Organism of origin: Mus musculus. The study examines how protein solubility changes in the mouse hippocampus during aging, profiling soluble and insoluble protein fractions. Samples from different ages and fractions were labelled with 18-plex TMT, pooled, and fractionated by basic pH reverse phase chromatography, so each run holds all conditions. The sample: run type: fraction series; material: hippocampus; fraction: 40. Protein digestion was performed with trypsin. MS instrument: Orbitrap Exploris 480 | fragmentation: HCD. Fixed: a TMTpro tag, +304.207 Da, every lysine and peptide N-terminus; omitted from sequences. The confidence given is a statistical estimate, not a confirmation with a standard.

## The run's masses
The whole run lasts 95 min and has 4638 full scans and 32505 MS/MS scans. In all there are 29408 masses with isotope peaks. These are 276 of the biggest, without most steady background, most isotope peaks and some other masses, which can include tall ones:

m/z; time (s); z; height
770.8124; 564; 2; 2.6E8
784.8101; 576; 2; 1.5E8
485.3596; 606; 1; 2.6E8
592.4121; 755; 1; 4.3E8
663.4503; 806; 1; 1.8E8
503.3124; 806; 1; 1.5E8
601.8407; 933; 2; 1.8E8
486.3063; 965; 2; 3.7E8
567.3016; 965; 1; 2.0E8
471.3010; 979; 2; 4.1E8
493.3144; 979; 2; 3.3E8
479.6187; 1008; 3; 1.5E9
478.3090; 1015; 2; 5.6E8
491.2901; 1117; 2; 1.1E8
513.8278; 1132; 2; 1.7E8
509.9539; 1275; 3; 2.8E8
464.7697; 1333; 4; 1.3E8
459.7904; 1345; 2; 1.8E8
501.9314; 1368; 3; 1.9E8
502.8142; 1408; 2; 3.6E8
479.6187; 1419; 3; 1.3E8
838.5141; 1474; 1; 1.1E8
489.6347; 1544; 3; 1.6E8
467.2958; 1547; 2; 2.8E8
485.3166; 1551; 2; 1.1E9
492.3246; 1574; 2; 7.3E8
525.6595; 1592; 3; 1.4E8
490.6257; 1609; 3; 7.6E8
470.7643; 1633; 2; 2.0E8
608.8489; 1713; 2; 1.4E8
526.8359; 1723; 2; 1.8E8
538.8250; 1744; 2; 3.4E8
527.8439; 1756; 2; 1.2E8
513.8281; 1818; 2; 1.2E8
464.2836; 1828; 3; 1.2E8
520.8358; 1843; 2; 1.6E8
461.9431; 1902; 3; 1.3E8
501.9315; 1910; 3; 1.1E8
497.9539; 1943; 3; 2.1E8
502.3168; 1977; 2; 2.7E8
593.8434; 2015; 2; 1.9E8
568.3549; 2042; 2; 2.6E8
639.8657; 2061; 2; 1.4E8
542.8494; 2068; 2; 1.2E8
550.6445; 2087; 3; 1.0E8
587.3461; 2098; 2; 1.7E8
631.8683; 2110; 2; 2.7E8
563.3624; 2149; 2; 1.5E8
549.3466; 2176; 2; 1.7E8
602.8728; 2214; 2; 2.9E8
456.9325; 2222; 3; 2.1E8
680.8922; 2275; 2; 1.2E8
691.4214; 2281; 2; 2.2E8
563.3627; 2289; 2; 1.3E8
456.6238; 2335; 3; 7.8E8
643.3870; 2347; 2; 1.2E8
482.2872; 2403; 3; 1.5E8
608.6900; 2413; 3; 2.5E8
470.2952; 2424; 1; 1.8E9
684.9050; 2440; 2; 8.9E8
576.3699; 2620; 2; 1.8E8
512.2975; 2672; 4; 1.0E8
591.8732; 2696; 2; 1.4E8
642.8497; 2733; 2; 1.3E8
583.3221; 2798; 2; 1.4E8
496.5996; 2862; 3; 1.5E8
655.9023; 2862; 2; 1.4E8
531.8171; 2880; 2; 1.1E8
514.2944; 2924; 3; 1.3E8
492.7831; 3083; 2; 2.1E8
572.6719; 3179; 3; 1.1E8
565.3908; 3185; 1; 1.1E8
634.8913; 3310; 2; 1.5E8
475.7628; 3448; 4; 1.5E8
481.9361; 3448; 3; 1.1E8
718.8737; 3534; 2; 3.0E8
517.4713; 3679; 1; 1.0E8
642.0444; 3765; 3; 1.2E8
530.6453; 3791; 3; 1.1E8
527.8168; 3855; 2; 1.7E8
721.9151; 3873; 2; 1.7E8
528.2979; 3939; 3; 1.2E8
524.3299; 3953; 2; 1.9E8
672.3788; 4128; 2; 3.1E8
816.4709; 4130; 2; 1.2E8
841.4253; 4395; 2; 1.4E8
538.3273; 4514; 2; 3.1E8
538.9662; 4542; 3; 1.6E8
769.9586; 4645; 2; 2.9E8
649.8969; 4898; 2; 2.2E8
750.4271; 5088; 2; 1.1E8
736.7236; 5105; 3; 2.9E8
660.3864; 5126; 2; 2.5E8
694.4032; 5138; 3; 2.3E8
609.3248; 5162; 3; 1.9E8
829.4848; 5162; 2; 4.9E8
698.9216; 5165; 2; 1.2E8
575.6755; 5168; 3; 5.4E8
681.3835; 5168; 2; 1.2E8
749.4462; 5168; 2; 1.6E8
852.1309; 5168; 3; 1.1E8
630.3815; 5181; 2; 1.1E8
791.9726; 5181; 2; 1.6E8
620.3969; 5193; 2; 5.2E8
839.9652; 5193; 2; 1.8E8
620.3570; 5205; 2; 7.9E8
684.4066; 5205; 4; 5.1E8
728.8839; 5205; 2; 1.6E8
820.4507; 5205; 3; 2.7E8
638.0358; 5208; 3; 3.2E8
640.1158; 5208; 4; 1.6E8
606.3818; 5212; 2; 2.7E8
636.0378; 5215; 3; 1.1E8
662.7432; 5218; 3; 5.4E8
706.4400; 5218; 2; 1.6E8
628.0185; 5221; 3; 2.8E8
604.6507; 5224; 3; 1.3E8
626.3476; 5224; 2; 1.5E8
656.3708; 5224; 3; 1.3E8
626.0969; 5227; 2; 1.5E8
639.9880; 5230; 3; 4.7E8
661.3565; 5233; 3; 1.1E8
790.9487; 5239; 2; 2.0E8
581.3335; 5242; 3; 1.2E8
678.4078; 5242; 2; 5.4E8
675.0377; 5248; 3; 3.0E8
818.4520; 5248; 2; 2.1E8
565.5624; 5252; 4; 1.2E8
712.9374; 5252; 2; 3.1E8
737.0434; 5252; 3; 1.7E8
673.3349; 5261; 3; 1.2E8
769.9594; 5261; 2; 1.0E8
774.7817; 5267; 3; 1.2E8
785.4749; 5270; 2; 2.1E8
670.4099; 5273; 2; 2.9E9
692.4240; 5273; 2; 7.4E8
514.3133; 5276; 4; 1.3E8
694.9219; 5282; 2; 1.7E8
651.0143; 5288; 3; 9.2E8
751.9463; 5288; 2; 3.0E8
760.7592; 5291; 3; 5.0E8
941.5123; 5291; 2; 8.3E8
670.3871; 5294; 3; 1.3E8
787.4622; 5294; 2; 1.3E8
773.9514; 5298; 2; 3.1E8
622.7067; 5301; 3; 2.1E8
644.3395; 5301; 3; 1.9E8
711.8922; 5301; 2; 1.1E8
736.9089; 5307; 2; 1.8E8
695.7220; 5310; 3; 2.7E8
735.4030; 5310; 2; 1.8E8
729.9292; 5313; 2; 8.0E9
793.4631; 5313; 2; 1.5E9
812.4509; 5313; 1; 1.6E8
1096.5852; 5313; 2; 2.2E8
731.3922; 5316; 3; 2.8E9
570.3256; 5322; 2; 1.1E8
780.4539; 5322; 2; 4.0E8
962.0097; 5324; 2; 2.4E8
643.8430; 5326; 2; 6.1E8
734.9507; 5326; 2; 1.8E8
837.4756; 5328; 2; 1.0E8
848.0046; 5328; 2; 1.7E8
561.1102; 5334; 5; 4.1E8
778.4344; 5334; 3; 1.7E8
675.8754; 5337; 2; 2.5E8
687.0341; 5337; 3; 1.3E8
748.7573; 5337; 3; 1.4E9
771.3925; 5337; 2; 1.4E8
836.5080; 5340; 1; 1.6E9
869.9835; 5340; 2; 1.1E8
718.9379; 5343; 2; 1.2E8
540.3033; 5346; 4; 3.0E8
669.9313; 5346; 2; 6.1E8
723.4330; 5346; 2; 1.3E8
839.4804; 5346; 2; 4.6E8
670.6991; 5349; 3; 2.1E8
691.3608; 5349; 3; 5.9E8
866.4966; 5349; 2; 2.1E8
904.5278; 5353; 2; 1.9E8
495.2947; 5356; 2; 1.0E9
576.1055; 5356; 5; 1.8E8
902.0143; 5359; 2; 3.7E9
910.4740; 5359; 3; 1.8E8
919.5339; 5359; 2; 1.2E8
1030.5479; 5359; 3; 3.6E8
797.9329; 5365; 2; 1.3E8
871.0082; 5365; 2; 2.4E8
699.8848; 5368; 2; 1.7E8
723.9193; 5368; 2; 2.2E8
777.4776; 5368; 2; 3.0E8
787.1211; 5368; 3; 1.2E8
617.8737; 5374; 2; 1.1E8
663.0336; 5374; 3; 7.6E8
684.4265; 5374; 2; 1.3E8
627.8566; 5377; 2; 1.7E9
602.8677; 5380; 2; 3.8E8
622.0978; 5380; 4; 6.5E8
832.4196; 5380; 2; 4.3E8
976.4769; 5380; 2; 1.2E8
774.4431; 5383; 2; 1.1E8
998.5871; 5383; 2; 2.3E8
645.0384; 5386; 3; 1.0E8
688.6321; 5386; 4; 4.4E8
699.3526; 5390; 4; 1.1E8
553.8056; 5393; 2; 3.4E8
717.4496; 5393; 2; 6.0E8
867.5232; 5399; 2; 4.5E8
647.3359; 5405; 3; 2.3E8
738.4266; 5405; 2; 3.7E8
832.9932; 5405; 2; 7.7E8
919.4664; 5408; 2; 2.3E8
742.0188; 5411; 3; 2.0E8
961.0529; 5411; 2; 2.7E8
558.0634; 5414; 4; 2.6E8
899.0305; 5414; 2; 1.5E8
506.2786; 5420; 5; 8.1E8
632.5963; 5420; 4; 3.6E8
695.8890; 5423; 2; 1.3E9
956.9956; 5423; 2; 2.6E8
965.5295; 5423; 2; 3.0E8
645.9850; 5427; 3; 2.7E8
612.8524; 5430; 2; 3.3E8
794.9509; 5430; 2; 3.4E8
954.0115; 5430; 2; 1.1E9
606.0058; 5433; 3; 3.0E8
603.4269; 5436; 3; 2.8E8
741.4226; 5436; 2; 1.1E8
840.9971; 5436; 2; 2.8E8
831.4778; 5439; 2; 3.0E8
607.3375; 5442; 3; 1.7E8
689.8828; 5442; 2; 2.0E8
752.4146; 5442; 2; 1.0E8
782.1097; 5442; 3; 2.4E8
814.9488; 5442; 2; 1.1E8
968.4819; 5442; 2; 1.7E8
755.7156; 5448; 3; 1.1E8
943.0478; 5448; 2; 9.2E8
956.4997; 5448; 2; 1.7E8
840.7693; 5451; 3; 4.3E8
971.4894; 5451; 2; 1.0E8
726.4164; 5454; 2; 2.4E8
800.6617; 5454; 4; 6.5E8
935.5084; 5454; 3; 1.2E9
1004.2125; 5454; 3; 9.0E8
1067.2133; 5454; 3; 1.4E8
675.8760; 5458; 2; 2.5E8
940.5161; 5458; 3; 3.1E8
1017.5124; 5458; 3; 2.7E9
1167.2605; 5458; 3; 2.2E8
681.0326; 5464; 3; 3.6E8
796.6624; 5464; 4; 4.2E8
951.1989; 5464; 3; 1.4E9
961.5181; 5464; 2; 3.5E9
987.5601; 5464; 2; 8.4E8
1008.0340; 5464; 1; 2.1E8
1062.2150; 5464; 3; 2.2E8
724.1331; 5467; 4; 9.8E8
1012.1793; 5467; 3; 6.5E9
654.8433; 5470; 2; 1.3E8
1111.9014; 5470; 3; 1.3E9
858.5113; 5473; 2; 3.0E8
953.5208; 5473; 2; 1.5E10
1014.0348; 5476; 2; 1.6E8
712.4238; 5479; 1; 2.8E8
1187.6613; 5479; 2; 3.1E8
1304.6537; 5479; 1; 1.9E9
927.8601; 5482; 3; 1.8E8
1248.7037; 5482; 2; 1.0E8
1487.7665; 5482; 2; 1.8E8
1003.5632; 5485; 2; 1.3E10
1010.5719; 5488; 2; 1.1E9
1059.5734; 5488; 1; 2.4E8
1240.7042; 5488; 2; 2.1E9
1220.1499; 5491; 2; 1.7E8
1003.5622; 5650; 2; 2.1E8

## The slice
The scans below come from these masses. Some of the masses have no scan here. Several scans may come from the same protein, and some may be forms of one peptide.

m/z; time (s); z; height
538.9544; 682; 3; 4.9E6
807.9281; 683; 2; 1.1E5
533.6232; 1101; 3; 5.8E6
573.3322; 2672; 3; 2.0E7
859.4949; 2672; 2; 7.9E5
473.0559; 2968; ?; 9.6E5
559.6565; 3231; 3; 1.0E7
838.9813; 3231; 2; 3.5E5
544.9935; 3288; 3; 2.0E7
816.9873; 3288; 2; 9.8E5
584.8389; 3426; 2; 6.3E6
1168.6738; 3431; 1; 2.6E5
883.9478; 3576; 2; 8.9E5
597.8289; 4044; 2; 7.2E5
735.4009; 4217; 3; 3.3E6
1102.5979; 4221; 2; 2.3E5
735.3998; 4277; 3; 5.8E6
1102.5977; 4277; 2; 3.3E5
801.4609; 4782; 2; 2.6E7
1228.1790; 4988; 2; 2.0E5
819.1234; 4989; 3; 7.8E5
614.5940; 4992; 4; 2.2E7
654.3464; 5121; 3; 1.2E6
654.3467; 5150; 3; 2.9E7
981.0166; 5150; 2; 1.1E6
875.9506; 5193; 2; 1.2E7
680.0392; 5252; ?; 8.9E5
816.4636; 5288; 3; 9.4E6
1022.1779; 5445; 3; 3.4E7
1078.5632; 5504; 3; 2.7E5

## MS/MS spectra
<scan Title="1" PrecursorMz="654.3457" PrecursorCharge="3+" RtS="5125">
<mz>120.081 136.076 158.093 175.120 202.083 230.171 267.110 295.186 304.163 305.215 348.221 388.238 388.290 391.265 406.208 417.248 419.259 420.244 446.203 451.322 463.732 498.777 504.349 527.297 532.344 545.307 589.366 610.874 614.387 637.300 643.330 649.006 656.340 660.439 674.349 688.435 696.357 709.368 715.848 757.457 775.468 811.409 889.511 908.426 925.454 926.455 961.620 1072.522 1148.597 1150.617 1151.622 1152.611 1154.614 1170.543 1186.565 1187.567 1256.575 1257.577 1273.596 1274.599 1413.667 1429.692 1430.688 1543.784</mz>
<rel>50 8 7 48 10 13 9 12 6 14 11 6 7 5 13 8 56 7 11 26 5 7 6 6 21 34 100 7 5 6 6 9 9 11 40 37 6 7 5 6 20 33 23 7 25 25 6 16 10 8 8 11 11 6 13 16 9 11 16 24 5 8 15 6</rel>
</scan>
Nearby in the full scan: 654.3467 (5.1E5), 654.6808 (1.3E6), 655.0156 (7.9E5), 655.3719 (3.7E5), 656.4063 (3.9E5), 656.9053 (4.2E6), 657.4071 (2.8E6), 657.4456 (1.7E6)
Putative peptide: NLGVSNFNHEQLER
Conf.: very strong, 99%
Interpreted peaks: 120.081 = immonium F | 158.093 = y1-NH3 | 175.120 = y1 | 202.083 = SN internal | 267.110 = HE internal | 304.163 = y2 | 305.215 = cleaved tag | 391.265 = a1 | 406.208 = y6++ | 417.248 = y3 | 419.259 = b1 | 504.349 = a2 | 527.297 = y4-H2O | 532.344 = b2 | 545.307 = y4 | 589.366 = b3 | 637.300 = y10++ | 656.340 = y5-H2O | 660.439 = a4 | 674.349 = y5 | 688.435 = b4 | 757.457 = b5-H2O | 775.468 = b5 | 811.409 = y6 | 889.511 = b6 | 908.426 = y7-NH3 | 925.454 = y7 | 926.455 = y7 13C | 1072.522 = y8 | 1150.617 = b8 | 1151.622 = b8 13C | 1186.565 = y9 | 1187.567 = y9 13C | 1256.575 = y10-NH3 | 1257.577 = y10-NH3 13C | 1273.596 = y10 | 1274.599 = y10 13C | 1429.692 = y12

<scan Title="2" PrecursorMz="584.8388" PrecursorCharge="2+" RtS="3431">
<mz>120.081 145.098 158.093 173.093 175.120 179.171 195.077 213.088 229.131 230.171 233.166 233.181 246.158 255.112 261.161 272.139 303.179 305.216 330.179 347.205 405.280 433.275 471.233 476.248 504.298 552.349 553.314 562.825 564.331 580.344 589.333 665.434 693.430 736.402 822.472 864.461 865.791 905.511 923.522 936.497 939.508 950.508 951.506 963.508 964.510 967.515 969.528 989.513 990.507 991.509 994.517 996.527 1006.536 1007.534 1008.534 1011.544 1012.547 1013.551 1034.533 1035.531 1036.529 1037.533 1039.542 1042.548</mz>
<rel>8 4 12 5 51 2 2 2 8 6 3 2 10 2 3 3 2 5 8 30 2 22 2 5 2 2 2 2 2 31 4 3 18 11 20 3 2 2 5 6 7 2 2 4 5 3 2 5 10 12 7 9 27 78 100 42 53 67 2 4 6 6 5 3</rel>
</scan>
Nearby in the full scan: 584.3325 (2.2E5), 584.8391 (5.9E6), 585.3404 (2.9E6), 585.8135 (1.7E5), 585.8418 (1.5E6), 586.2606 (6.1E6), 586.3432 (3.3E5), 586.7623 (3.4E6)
Putative peptide: QFIETAR
Conf.: very strong, 99%
Interpreted peaks: 120.081 = immonium F | 158.093 = y1-NH3 | 175.120 = y1 | 229.131 = y2-NH3 | 246.158 = y2 | 305.216 = cleaved tag | 330.179 = y3-NH3 | 347.205 = y3 | 405.280 = a1 | 433.275 = b1 | 476.248 = y4 | 552.349 = a2 | 580.344 = b2 | 589.333 = y5 | 665.434 = a3 | 693.430 = b3 | 736.402 = y6 | 822.472 = b4 | 905.511 = b5-H2O | 923.522 = b5

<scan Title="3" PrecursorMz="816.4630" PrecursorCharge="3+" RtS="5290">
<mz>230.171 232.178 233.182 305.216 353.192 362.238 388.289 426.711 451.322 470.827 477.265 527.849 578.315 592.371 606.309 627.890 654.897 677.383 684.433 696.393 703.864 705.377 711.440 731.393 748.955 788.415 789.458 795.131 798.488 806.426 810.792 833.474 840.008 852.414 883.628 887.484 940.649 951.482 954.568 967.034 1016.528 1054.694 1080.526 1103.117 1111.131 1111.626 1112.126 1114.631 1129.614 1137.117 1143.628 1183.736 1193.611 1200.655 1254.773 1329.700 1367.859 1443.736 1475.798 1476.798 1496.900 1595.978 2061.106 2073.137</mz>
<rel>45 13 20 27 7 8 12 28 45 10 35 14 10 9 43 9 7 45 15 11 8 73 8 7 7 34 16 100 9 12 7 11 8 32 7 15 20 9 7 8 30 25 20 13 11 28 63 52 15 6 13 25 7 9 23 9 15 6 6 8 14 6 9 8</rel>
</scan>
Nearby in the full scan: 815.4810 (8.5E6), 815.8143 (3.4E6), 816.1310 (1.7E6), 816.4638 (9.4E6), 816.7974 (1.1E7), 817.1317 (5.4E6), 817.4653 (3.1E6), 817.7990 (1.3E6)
Putative peptide: GDEVM(ox)VELAENGKK
Conf.: very strong, 99%
Interpreted peaks: 305.216 = cleaved tag | 362.238 = b1 | 451.322 = y1 | 470.827 = y3++ | 477.265 = b2 | 527.849 = y4++ | 578.315 = a3 | 592.371 = y5++ | 606.309 = b3 | 627.890 = y6++ | 677.383 = a4 | 684.433 = y7++ | 705.377 = b4 | 748.955 = y8++ | 788.415 = b5-CH4SO | 795.131 = parent-CH4SO+++ | 798.488 = y9++ | 810.792 = parent-NH3+++ | 852.414 = b5 | 883.628 = y2 | 887.484 = b6-CH4SO | 940.649 = y3 | 951.482 = b6 | 1016.528 = b7-CH4SO | 1054.694 = y4 | 1080.526 = b7 | 1129.614 = b8-CH4SO | 1183.736 = y5 | 1193.611 = b8 | 1200.655 = b9-CH4SO | 1254.773 = y6 | 1329.700 = b10-CH4SO | 1367.859 = y7 | 1443.736 = b11-CH4SO | 1496.900 = y8 | 1595.978 = y9

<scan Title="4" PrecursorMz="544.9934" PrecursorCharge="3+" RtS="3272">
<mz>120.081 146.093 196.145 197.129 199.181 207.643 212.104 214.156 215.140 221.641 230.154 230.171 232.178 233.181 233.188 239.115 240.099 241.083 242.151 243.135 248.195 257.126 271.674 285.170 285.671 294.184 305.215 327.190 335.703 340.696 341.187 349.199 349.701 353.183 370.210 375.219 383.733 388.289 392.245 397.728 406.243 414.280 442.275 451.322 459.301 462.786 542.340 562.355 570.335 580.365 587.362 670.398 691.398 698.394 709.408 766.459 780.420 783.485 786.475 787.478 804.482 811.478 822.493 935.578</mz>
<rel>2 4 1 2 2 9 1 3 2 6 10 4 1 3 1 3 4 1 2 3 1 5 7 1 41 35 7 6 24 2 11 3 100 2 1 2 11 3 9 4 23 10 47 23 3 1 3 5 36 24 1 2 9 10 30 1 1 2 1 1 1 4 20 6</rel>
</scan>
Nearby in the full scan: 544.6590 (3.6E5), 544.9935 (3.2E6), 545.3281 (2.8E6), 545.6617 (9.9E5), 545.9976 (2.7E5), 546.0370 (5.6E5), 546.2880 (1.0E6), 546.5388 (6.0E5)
Putative peptide: HQQLLEEK
Conf.: very strong, 99%
Interpreted peaks: 214.156 = QL-CO internal | 215.140 = LE-CO internal | 221.641 = b1++ | 242.151 = QL internal | 243.135 = LE internal | 257.126 = QQ internal | 285.671 = b2++ | 305.215 = cleaved tag | 340.696 = b3-H2O++ | 341.187 = b3-NH3++ | 349.701 = b3++ | 370.210 = QQL internal | 397.728 = b4-NH3++ | 406.243 = b4++ | 414.280 = a1 | 442.275 = b1 | 451.322 = y1 | 462.786 = b5++ | 542.340 = a2 | 562.355 = y2-H2O | 570.335 = b2 | 580.365 = y2 | 670.398 = a3 | 691.398 = y3-H2O | 698.394 = b3 | 709.408 = y3 | 783.485 = a4 | 804.482 = y4-H2O | 811.478 = b4 | 822.493 = y4 | 935.578 = y5

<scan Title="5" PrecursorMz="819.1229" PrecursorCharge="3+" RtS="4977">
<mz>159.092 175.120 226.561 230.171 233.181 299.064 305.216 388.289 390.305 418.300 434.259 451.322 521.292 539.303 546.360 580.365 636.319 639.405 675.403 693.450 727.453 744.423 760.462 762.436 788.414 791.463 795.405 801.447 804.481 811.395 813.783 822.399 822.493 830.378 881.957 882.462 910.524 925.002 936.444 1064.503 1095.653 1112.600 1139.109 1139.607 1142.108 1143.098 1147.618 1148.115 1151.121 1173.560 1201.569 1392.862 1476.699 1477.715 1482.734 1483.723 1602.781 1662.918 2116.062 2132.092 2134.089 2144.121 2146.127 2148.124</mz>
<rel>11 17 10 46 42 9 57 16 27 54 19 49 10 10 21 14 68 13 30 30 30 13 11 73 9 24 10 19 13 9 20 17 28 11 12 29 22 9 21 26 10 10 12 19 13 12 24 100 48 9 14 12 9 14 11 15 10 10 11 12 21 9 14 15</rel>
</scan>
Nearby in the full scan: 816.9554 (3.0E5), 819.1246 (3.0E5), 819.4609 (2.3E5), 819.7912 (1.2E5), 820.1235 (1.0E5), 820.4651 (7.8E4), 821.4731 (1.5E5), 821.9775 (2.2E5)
Putative peptide: ESDWNQHKELEK
Conf.: very strong, 99%
Interpreted peaks: 159.092 = immonium W | 305.216 = cleaved tag | 434.259 = b1 | 451.322 = y1 | 521.292 = b2 | 580.365 = y2 | 636.319 = b3 | 693.450 = y3 | 760.462 = y7++ | 804.481 = y4-H2O | 822.399 = b4 | 822.493 = y4 | 881.957 = b9++ | 910.524 = y9++ | 936.444 = b5 | 1064.503 = b6 | 1173.560 = a7 | 1201.569 = b7

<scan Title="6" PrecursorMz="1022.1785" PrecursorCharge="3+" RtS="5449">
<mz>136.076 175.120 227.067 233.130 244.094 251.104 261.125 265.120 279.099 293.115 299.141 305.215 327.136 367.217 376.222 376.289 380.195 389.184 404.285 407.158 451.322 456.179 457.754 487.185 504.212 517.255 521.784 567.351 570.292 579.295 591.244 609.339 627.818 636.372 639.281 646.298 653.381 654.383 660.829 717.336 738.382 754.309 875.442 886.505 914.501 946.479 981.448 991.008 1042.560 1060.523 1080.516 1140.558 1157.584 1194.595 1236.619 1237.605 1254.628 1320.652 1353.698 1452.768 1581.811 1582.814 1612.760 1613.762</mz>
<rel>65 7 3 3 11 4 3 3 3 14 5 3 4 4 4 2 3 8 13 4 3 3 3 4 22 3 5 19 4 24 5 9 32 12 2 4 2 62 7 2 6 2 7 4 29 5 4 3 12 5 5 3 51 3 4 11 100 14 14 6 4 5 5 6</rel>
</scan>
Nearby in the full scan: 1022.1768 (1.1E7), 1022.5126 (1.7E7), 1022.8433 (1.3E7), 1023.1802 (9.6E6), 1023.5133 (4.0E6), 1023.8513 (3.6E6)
Putative peptide: VYSPYQDYYEVVPPNAHEATYVR
Conf.: very strong, 99%
Interpreted peaks: 136.076 = immonium Y | 175.120 = y1 | 233.130 = PY-CO internal | 244.094 = QD internal | 251.104 = YS internal | 261.125 = PY internal | 265.120 = TY internal | 279.099 = DY internal | 293.115 = YE internal | 299.141 = YY-CO internal | 305.215 = cleaved tag | 327.136 = YY internal | 376.289 = a1 | 380.195 = PPNA internal | 389.184 = PYQ internal | 404.285 = b1 | 407.158 = YQD internal | 456.179 = YYE internal | 504.212 = PYQD internal | 517.255 = PPNAH internal | 567.351 = b2 | 570.292 = y10-H2O++ | 579.295 = y10++ | 609.339 = y5 | 627.818 = y11++ | 636.372 = b3-H2O | 646.298 = PPNAHE internal | 654.383 = b3 | 738.382 = y6 | 875.442 = y7 | 886.505 = a5 | 914.501 = b5 | 946.479 = y8 | 1042.560 = b6 | 1060.523 = y9 | 1140.558 = b7-NH3 | 1157.584 = b7 | 1236.619 = y11-H2O | 1237.605 = y11-NH3 | 1254.628 = y11 | 1320.652 = b8 | 1353.698 = y12 | 1452.768 = y13 | 1581.811 = y14 | 1582.814 = y14 13C | 1612.760 = b10 | 1613.762 = b10 13C

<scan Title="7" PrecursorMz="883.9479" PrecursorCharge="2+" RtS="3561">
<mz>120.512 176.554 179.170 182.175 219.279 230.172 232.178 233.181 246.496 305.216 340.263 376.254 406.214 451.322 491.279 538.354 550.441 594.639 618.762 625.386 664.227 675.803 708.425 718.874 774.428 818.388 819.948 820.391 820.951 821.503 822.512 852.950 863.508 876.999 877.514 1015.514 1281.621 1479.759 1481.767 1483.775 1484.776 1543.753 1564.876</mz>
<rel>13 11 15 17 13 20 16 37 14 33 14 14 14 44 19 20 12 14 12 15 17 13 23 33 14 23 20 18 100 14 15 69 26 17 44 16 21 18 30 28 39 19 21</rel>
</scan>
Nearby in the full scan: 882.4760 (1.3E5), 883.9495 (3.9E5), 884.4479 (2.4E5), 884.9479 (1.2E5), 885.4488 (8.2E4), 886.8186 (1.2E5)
Putative peptide: ADM(ox)EDLM(ox)SSK
Conf.: strong, 90%
Interpreted peaks: 305.216 = cleaved tag | 376.254 = b1 | 451.322 = y1 | 491.279 = b2 | 538.354 = y2 | 625.386 = y3 | 708.425 = y4-CH4SO | 818.388 = b5-CH4SO | 821.503 = y5-CH4SO

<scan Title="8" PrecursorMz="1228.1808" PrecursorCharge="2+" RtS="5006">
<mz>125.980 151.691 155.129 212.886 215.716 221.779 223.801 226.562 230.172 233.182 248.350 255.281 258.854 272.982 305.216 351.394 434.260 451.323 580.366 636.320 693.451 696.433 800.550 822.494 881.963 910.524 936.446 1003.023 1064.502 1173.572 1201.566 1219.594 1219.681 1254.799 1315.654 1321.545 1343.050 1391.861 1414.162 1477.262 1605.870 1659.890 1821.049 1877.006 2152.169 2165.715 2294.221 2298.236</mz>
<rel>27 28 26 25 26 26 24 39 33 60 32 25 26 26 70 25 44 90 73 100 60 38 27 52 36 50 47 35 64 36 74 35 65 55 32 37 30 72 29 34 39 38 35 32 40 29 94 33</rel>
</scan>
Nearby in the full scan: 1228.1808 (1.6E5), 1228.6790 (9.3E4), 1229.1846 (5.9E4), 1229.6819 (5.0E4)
Same neutral mass as scan 5, at another charge and at about the same time. The peaks in common include scan 5's b6, b7, b9++, y1, y2, y3, y4 and y9++.
Putative peptide: ESDWNQHKELEK
Conf.: very strong, 99%
Interpreted peaks: 305.216 = cleaved tag | 434.260 = b1 | 451.323 = y1 | 580.366 = y2 | 636.320 = b3 | 693.451 = y3 | 696.433 = y6++ | 822.494 = y4 | 881.963 = b9++ | 910.524 = y9++ | 936.446 = b5 | 1003.023 = b11++ | 1064.502 = b6 | 1173.572 = a7 | 1201.566 = b7 | 1254.799 = y5 | 1391.861 = y6

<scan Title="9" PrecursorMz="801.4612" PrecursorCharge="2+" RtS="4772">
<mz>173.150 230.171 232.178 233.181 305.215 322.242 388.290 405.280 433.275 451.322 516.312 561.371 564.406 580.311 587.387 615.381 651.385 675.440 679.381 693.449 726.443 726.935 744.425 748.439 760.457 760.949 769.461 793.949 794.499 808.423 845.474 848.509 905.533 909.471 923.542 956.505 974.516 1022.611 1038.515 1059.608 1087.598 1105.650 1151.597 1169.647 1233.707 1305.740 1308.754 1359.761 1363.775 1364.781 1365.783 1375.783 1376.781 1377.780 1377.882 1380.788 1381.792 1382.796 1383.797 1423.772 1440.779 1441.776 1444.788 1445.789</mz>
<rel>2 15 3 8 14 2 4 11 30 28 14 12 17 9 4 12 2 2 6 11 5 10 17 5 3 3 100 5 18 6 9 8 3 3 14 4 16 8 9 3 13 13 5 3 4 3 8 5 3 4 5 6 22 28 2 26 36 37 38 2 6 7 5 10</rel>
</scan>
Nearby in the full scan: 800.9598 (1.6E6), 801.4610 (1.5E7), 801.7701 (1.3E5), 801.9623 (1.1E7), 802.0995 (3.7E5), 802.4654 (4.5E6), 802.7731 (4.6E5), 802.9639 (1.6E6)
Putative peptide: QM(ox)VETELK
Conf.: very strong, 99%
Interpreted peaks: 305.215 = cleaved tag | 405.280 = a1 | 433.275 = b1 | 451.322 = y1 | 516.312 = b2-CH4SO | 564.406 = y2 | 580.311 = b2 | 615.381 = b3-CH4SO | 651.385 = a3 | 675.440 = y3-H2O | 679.381 = b3 | 693.449 = y3 | 744.425 = b4-CH4SO | 769.461 = parent-CH4SO++ | 794.499 = y4 | 808.423 = b4 | 845.474 = b5-CH4SO | 905.533 = y5-H2O | 909.471 = b5 | 923.542 = y5 | 974.516 = b6-CH4SO | 1022.611 = y6 | 1038.515 = b6 | 1087.598 = b7-CH4SO | 1105.650 = y7-CH4SO | 1151.597 = b7 | 1169.647 = y7

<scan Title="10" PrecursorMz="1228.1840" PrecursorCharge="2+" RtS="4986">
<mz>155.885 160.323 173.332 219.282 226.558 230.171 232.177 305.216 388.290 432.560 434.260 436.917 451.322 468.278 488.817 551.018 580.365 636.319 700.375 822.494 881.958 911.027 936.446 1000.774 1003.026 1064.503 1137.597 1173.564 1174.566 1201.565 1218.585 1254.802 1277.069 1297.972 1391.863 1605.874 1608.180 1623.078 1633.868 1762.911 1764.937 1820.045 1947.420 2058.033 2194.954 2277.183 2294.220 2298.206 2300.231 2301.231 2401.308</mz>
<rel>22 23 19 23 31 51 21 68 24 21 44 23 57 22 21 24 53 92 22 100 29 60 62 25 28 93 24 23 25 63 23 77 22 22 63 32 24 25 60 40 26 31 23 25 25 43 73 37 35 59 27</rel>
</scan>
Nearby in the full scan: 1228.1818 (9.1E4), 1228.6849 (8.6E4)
Same precursor as scan 8 and at about the same time. Recurring here: scan 8's b7, b9++, b11++, y1, y2, y4, y5 and y6.
Putative peptide: ESDWNQHKELEK
Conf.: very strong, 99%
Interpreted peaks: 305.216 = cleaved tag | 434.260 = b1 | 451.322 = y1 | 580.365 = y2 | 636.319 = b3 | 822.494 = y4 | 881.958 = b9++ | 936.446 = b5 | 1003.026 = b11++ | 1064.503 = b6 | 1173.564 = a7 | 1174.566 = a7 13C | 1201.565 = b7 | 1254.802 = y5 | 1391.863 = y6 | 1605.874 = a8 | 1633.868 = b8 | 1762.911 = b9 | 1820.045 = y9

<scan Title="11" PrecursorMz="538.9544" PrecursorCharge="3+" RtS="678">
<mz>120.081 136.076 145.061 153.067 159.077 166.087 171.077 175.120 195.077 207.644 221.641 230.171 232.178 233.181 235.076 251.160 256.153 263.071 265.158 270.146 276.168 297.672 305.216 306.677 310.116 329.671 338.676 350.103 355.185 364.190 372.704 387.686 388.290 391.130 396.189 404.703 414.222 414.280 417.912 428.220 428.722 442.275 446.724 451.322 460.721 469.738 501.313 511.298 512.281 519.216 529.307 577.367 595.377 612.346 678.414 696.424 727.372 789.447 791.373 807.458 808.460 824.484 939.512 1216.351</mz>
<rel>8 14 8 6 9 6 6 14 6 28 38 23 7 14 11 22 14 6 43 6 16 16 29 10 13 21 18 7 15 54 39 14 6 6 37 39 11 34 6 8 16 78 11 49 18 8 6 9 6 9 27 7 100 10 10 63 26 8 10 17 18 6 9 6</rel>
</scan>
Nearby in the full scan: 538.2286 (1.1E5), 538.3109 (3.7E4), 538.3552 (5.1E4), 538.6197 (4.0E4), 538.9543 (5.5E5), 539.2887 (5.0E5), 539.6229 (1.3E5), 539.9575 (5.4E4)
Putative peptide: HSM(ox)DQTGSK
Conf.: very strong, 99%
Interpreted peaks: 145.061 = GS internal | 159.077 = TG internal | 221.641 = b1++ | 235.076 = SM(ox) internal | 256.153 = b2-H2O++ | 263.071 = M(ox)D internal | 265.158 = b2++ | 305.216 = cleaved tag | 329.671 = b3-H2O++ | 338.676 = b3++ | 350.103 = SM(ox)D internal | 391.130 = M(ox)DQ internal | 396.189 = b4++ | 414.280 = a1 | 442.275 = b1 | 451.322 = y1 | 501.313 = a2 | 511.298 = b2-H2O | 529.307 = b2 | 577.367 = y3-H2O | 595.377 = y3 | 612.346 = b3-CH4SO | 678.414 = y4-H2O | 696.424 = y4 | 727.372 = b4-CH4SO | 791.373 = b4 | 807.458 = y5-NH3 | 824.484 = y5 | 939.512 = y6

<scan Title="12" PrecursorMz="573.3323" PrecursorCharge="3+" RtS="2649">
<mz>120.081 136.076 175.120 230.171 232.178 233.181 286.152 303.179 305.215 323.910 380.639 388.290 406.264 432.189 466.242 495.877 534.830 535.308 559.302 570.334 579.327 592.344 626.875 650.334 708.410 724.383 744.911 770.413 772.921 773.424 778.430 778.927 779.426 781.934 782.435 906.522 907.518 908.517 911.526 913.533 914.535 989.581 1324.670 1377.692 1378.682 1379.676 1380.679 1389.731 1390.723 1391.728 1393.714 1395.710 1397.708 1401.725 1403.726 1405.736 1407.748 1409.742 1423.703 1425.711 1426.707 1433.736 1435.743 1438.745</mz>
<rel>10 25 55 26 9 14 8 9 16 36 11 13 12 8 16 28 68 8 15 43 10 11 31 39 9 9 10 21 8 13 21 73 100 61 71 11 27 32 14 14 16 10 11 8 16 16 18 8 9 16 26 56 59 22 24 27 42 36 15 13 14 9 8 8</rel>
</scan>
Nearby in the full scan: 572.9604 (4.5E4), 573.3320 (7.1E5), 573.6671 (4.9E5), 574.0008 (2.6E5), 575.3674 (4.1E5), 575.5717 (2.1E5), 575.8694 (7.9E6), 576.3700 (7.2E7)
Putative peptide: TEDGKIYQR
Conf.: very strong, 99%
Interpreted peaks: 136.076 = immonium Y | 175.120 = y1 | 286.152 = y2-NH3 | 303.179 = y2 | 305.215 = cleaved tag | 406.264 = b1 | 466.242 = y3 | 534.830 = y6++ | 535.308 = b2 | 570.334 = b5++ | 579.327 = y4 | 592.344 = y7++ | 626.875 = b6++ | 650.334 = b3 | 708.410 = b7++

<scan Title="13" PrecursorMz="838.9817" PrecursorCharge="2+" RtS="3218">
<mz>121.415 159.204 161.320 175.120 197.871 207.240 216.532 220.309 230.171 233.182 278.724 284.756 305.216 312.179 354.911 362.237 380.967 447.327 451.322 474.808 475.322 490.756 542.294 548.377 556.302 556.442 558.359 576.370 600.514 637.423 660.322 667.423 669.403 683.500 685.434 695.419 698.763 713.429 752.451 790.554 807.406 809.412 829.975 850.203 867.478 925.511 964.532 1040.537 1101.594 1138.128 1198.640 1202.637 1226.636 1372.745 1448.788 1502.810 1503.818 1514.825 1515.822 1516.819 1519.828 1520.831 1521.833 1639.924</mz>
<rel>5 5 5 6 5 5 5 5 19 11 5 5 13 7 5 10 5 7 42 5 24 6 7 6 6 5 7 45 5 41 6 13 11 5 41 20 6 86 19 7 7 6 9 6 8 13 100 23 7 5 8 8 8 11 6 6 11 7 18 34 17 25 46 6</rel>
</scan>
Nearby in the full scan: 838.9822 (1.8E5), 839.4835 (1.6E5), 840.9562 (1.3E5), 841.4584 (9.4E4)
Putative peptide: GLTHPDDSVK
Conf.: very strong, 99%
Interpreted peaks: 305.216 = cleaved tag | 362.237 = b1 | 447.327 = a2 | 451.322 = y1 | 475.322 = b2 | 542.294 = y7-H2O++ | 548.377 = a3 | 558.359 = b3-H2O | 576.370 = b3 | 637.423 = y3 | 685.434 = a4 | 695.419 = b4-H2O | 713.429 = b4 | 752.451 = y4 | 829.975 = parent-H2O++ | 867.478 = y5 | 925.511 = b6 | 964.532 = y6 | 1040.537 = b7 | 1101.594 = y7 | 1198.640 = a9 | 1202.637 = y8 | 1226.636 = b9

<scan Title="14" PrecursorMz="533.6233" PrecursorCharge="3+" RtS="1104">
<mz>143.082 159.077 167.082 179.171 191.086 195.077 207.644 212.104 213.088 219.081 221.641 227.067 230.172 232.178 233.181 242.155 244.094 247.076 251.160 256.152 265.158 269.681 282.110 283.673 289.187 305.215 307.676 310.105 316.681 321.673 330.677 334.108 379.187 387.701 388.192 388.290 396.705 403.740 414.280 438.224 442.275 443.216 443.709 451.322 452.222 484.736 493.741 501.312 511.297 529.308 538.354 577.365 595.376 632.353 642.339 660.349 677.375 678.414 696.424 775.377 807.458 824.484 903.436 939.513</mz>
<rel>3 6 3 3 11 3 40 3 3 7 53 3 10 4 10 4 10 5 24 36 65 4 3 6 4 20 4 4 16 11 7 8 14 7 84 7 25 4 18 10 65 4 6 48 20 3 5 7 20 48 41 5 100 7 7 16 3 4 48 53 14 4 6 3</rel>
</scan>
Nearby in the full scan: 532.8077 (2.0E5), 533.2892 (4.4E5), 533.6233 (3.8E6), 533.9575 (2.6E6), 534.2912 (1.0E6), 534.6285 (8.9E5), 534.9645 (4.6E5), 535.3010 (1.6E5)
Against scan 11, the neutral mass is about 15.99 Da lighter. Recurring here: that scan's b1++, b2, b2++, y1, y3, y4, y5 and y6. Moved by the same mass, divided by the ion's charge: scan 11's b3++ to 330.677, b4 to 775.377, b4++ to 388.192.
Putative peptide: HSMDQTGSK
Conf.: very strong, 99%
Interpreted peaks: 159.077 = TG internal | 191.086 = SM-CO internal | 219.081 = SM internal | 221.641 = b1++ | 244.094 = DQ internal | 247.076 = MD internal | 256.152 = b2-H2O++ | 265.158 = b2++ | 269.681 = y2++ | 289.187 = y3-H2O++ | 305.215 = cleaved tag | 321.673 = b3-H2O++ | 330.677 = b3++ | 334.108 = SMD internal | 379.187 = b4-H2O++ | 388.192 = b4++ | 403.740 = y5-H2O++ | 414.280 = a1 | 442.275 = b1 | 443.216 = b5-H2O++ | 443.709 = b5-NH3++ | 451.322 = y1 | 452.222 = b5++ | 493.741 = b6-H2O++ | 501.312 = a2 | 511.297 = b2-H2O | 529.308 = b2 | 538.354 = y2 | 577.365 = y3-H2O | 595.376 = y3 | 632.353 = a3 | 642.339 = b3-H2O | 660.349 = b3 | 678.414 = y4-H2O | 696.424 = y4 | 775.377 = b4 | 807.458 = y5-NH3 | 824.484 = y5 | 903.436 = b5 | 939.513 = y6

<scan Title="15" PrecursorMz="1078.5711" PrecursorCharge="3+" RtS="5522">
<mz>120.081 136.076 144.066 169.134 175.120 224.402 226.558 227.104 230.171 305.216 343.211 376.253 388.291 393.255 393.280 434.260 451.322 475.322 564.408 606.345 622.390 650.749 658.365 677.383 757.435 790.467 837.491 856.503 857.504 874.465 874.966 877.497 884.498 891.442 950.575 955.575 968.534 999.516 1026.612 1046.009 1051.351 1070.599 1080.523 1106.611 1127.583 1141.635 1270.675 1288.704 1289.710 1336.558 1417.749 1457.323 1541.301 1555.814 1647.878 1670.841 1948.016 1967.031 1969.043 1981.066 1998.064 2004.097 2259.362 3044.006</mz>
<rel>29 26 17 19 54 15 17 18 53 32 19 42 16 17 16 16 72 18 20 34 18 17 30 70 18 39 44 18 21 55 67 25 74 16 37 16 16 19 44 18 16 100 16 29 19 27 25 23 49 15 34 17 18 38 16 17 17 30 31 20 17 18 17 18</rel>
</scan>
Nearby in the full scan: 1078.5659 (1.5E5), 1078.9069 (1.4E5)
Putative peptide: VSDAISTQYPVVDHEFDAVVVGAGGAGLR
Conf.: very strong, 99%
Interpreted peaks: 120.081 = immonium F | 136.076 = immonium Y | 175.120 = y1 | 305.216 = cleaved tag | 606.345 = b3 | 658.365 = y8 | 677.383 = b4 | 757.435 = y9 | 790.467 = b5 | 856.503 = y10 | 877.497 = b6 | 955.575 = y11 | 1026.612 = y12 | 1106.611 = b8 | 1141.635 = y13 | 1288.704 = y14 | 1417.749 = y15 | 1948.016 = y20-NH3

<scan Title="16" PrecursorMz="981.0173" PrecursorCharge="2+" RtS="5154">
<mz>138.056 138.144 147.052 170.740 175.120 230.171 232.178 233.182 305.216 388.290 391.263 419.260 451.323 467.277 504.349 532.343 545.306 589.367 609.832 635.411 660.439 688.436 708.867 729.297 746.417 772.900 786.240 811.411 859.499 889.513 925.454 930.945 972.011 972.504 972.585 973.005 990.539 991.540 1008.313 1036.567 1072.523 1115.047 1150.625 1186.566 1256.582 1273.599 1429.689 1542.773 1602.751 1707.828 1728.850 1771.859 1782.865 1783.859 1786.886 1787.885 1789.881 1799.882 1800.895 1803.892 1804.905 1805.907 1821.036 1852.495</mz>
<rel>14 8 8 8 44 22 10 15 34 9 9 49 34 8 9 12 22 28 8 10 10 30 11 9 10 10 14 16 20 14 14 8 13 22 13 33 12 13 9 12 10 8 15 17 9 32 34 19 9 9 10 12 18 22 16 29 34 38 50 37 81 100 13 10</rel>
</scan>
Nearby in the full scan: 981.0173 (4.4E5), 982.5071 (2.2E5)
The same neutral mass as scan 1, at another charge and at about the same time. Shared peaks include that scan's y1, y4, y6, y7, y8, y9, y10 and y12.
Putative peptide: NLGVSNFNHEQLER
Conf.: very strong, 99%
Interpreted peaks: 175.120 = y1 | 305.216 = cleaved tag | 391.263 = a1 | 419.260 = b1 | 504.349 = a2 | 532.343 = b2 | 545.306 = y4 | 589.367 = b3 | 660.439 = a4 | 688.436 = b4 | 708.867 = b10++ | 772.900 = b11++ | 811.411 = y6 | 889.513 = b6 | 925.454 = y7 | 972.011 = parent-H2O++ | 972.504 = parent-NH3++ | 973.005 = parent-NH3++ 13C | 1072.523 = y8 | 1150.625 = b8 | 1186.566 = y9 | 1256.582 = y10-NH3 | 1273.599 = y10 | 1429.689 = y12 | 1542.773 = y13

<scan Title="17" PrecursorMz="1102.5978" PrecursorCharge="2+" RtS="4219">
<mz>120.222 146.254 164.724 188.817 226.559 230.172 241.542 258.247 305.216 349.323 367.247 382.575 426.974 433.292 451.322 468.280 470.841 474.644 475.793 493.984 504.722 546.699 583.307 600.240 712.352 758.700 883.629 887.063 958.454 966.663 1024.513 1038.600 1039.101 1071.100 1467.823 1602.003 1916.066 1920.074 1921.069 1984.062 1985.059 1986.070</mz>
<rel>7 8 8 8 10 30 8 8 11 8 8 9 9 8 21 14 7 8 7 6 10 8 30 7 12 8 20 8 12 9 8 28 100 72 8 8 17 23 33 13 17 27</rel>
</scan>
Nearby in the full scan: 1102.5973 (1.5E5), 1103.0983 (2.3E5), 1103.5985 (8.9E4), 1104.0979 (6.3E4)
Putative peptide: YDEM(ox)VESM(ox)KK
Conf.: very strong, 99%
Interpreted peaks: 305.216 = cleaved tag | 451.322 = y1 | 468.280 = b1 | 583.307 = b2 | 712.352 = b3 | 883.629 = y2 | 958.454 = b5 | 966.663 = y3-CH4SO

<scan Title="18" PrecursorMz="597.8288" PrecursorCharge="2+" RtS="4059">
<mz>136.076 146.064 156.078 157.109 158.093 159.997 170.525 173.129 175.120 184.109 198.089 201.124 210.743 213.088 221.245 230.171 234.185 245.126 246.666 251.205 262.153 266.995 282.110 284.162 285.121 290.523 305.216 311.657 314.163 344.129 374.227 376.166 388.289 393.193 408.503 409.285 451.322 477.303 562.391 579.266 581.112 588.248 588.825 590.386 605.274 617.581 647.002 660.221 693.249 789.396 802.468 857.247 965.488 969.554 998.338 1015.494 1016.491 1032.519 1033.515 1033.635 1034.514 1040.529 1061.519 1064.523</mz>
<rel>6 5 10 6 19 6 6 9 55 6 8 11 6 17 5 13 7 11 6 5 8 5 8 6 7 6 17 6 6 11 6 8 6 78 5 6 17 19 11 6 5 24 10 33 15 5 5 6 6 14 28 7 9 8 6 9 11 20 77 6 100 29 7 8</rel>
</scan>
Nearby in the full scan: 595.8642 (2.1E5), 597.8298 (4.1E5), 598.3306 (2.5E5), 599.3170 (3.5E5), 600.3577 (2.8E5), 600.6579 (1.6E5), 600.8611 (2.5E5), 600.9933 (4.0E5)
Putative peptide: TALPDMSR
Conf.: strong, 90%
Interpreted peaks: 157.109 = y1-H2O | 158.093 = y1-NH3 | 175.120 = y1 | 245.126 = y2-NH3 | 262.153 = y2 | 305.216 = cleaved tag | 344.129 = PDM internal | 376.166 = y3-NH3 | 393.193 = y3 | 477.303 = b2 | 562.391 = a3 | 588.248 = y5-NH3 | 588.825 = parent-H2O++ | 590.386 = b3 | 605.274 = y5 | 789.396 = y7 | 802.468 = b5

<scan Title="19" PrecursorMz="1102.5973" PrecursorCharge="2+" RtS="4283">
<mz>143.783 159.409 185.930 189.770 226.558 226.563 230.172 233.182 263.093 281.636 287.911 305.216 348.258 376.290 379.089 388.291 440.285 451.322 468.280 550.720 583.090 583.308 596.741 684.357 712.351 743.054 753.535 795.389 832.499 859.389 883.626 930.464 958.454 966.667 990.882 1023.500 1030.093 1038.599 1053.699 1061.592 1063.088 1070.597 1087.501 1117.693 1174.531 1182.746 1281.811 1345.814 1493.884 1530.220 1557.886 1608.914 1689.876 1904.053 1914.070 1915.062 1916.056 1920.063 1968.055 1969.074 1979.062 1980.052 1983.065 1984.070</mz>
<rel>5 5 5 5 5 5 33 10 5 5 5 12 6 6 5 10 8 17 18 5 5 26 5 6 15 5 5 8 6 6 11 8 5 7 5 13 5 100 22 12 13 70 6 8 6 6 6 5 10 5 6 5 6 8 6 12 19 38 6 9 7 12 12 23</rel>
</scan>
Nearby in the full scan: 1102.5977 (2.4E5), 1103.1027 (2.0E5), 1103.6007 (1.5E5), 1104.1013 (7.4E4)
Same precursor as scan 17. Shared peaks include that scan's b1, b2, b3, b5, y1 and y2.
Putative peptide: YDEM(ox)VESM(ox)KK
Conf.: very strong, 99%
Interpreted peaks: 305.216 = cleaved tag | 440.285 = a1 | 451.322 = y1 | 468.280 = b1 | 583.308 = b2 | 684.357 = a3 | 712.351 = b3 | 795.389 = b4-CH4SO | 859.389 = b4 | 883.626 = y2 | 930.464 = a5 | 958.454 = b5 | 966.667 = y3-CH4SO | 1023.500 = b6-CH4SO | 1053.699 = y4-CH4SO | 1070.597 = parent-CH4SO++ | 1087.501 = b6 | 1117.693 = y4 | 1174.531 = b7 | 1182.746 = y5-CH4SO | 1281.811 = y6-CH4SO | 1345.814 = y6 | 1557.886 = y8-CH4SO | 1689.876 = b9-CH4SO

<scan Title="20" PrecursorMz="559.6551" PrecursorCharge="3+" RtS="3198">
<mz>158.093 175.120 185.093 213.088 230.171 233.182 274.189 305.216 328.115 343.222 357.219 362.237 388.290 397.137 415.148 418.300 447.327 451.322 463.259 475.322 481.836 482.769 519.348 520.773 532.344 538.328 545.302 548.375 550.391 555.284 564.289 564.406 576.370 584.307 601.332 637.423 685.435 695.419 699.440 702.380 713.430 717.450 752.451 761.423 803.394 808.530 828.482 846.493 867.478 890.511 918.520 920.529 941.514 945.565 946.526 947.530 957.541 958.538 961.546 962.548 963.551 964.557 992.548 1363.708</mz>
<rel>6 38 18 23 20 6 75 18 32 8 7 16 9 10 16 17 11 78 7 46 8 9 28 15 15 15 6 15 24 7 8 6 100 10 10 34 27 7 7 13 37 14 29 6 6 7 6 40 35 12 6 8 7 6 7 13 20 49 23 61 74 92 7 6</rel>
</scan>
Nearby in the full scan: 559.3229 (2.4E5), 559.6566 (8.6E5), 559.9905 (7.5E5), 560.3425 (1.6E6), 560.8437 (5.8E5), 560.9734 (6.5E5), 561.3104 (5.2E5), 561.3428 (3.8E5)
The same neutral mass as scan 13, in a different charge state and at about the same time. Recurring here: that scan's b1, b2, b3, b4, y1, y3, y4 and y5.
Putative peptide: GLTHPDDSVK
Conf.: very strong, 99%
Interpreted peaks: 305.216 = cleaved tag | 328.115 = PDD internal | 357.219 = b4++ | 362.237 = b1 | 415.148 = PDDS internal | 447.327 = a2 | 451.322 = y1 | 463.259 = b6++ | 475.322 = b2 | 482.769 = y6++ | 520.773 = b7++ | 548.375 = a3 | 550.391 = y2 | 555.284 = b8-H2O++ | 564.289 = b8++ | 576.370 = b3 | 637.423 = y3 | 685.435 = a4 | 695.419 = b4-H2O | 713.430 = b4 | 752.451 = y4 | 867.478 = y5 | 946.526 = y6-H2O

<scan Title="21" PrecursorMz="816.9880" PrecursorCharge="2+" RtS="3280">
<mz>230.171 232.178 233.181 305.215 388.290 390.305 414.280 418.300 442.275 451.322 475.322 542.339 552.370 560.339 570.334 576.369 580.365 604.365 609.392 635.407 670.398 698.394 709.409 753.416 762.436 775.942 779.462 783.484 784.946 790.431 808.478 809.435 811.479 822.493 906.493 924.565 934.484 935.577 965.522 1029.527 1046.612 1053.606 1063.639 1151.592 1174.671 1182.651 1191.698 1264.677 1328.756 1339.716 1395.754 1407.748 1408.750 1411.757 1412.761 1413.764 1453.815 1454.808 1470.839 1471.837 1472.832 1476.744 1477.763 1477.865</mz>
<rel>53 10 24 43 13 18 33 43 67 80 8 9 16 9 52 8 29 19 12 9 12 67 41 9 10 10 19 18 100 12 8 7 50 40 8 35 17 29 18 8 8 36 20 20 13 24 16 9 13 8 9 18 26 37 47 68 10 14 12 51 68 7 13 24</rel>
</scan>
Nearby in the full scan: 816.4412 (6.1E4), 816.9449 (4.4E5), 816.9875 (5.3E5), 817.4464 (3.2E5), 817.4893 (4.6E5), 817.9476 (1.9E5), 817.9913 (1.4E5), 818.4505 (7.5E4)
The same neutral mass as scan 4, in a different charge state and at about the same time. Shared peaks include scan 4's b2, b3, b4, y1, y2, y3, y4 and y5.
Putative peptide: HQQLLEEK
Conf.: very strong, 99%
Interpreted peaks: 305.215 = cleaved tag | 414.280 = a1 | 442.275 = b1 | 451.322 = y1 | 542.339 = a2 | 570.334 = b2 | 580.365 = y2 | 670.398 = a3 | 698.394 = b3 | 709.409 = y3 | 783.484 = a4 | 808.478 = parent-NH3++ | 811.479 = b4 | 822.493 = y4 | 924.565 = b5 | 935.577 = y5 | 1046.612 = y6-NH3 | 1053.606 = b6 | 1063.639 = y6 | 1174.671 = y7-NH3 | 1182.651 = b7 | 1191.698 = y7
Likely also present: LGEGEGSM(ox)TK (2+), giving 475.322 = b2 | 552.370 = y2 | 604.365 = b3 | 790.431 = b5 | 934.484 = b7 | 1029.527 = y7

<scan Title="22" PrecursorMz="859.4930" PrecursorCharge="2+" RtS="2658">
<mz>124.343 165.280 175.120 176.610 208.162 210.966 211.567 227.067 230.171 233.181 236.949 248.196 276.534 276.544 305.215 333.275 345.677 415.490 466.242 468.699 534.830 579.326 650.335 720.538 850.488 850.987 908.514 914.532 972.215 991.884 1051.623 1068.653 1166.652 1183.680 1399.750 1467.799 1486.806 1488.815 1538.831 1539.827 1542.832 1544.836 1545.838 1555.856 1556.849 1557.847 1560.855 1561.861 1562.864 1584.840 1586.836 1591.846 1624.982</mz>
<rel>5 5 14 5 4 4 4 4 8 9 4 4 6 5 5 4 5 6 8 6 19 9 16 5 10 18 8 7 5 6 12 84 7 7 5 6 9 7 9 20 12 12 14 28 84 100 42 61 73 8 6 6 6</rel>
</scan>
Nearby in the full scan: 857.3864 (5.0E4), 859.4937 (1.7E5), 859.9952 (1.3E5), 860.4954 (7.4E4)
Same neutral mass as scan 12, in a different charge state and at about the same time. The peaks in common include scan 12's b3, y1, y3, y4 and y6++.
Putative peptide: TEDGKIYQR
Conf.: very strong, 98%
Interpreted peaks: 175.120 = y1 | 305.215 = cleaved tag | 466.242 = y3 | 534.830 = y6++ | 579.326 = y4 | 650.335 = b3 | 850.488 = parent-H2O++ | 850.987 = parent-NH3++ | 1051.623 = y6-NH3 | 1068.653 = y6 | 1166.652 = y7-NH3 | 1183.680 = y7

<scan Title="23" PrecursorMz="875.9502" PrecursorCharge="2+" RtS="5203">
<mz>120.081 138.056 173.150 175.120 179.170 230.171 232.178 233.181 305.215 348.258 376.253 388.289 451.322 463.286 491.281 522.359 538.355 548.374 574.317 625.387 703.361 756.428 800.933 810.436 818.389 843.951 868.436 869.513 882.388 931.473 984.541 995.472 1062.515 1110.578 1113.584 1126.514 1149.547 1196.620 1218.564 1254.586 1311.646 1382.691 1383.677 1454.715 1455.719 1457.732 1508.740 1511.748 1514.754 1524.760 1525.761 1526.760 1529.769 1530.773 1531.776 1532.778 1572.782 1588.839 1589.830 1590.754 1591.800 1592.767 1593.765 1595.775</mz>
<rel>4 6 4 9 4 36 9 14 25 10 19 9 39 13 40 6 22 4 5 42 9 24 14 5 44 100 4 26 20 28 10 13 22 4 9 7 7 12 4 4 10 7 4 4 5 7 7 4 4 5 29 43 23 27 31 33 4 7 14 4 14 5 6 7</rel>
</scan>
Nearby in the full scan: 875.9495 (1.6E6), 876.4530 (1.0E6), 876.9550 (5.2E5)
Against scan 7, the neutral mass is about 16.00 Da lighter. Shared peaks include scan 7's b1, b2, y1, y2 and y3.
Putative peptide: ADM(ox)EDLMSSK
Conf.: very strong, 99%
Interpreted peaks: 305.215 = cleaved tag | 348.258 = a1 | 376.253 = b1 | 451.322 = y1 | 463.286 = a2 | 491.281 = b2 | 538.355 = y2 | 574.317 = b3-CH4SO | 625.387 = y3 | 703.361 = b4-CH4SO | 756.428 = y4 | 818.389 = b5-CH4SO | 843.951 = parent-CH4SO++ | 869.513 = y5 | 882.388 = b5 | 931.473 = b6-CH4SO | 984.541 = y6 | 995.472 = b6 | 1062.515 = b7-CH4SO | 1113.584 = y7 | 1126.514 = b7 | 1149.547 = b8-CH4SO | 1196.620 = y8-CH4SO | 1311.646 = y9-CH4SO

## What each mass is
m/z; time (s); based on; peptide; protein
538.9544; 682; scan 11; HSM(ox)DQTGSK; Ckap5
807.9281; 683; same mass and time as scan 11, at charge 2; HSM(ox)DQTGSK; Ckap5
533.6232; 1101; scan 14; HSMDQTGSK; Ckap5
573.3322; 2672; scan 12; TEDGKIYQR; Sdha
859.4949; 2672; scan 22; TEDGKIYQR; Sdha
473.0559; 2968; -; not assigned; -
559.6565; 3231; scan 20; GLTHPDDSVK; Psmd5
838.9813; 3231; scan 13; GLTHPDDSVK; Psmd5
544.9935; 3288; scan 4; HQQLLEEK; Myh10
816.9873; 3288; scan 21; HQQLLEEK; Myh10
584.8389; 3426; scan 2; QFIETAR; Exoc8
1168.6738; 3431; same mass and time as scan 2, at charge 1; QFIETAR; Exoc8
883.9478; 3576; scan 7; ADM(ox)EDLM(ox)SSK; Myh10
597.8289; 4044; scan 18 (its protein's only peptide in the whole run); TALPDMSR; Cdh9 (rests on one peptide)
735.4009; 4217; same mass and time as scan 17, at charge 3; YDEM(ox)VESM(ox)KK; Ywhae
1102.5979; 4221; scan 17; YDEM(ox)VESM(ox)KK; Ywhae
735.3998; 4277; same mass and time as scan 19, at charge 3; YDEM(ox)VESM(ox)KK; Ywhae
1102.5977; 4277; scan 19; YDEM(ox)VESM(ox)KK; Ywhae
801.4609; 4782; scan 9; QM(ox)VETELK; Ywhae
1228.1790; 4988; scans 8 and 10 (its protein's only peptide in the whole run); ESDWNQHKELEK; Bin1 (rests on one peptide)
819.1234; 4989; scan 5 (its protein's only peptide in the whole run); ESDWNQHKELEK; Bin1 (rests on one peptide)
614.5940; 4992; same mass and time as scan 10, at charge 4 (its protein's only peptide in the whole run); ESDWNQHKELEK; Bin1 (rests on one peptide)
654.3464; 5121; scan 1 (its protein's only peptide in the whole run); NLGVSNFNHEQLER; Akr1e2 (rests on one peptide)
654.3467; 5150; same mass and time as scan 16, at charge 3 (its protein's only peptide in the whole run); NLGVSNFNHEQLER; Akr1e2 (rests on one peptide)
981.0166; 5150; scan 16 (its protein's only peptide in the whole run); NLGVSNFNHEQLER; Akr1e2 (rests on one peptide)
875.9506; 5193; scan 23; ADM(ox)EDLMSSK; Myh10
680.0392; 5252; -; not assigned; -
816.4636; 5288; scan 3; GDEVM(ox)VELAENGKK; Myh10
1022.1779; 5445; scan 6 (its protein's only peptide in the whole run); VYSPYQDYYEVVPPNAHEATYVR; Plekhb1 (rests on one peptide)
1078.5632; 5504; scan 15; VSDAISTQYPVVDHEFDAVVVGAGGAGLR; Sdha

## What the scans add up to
- Scans 3, 4, 7, 21 and 23: 3 peptides of Myosin-10 (Myh10, Q61879). These scans cover residues 55-68, 882-889 and 1511-1520 of its 1976 residues.
- Scans 9, 17 and 19: 2 peptides of 14-3-3 protein epsilon (Ywhae, P62259). These scans cover residues 20-29 and 87-94 of its 255 residues.
- Scans 12, 15 and 22: 2 peptides of Succinate dehydrogenase [ubiquinone] flavoprotein subunit, mitochondrial (Sdha, Q8K2B3). These scans cover residues 47-75 and 163-171 of its 664 residues.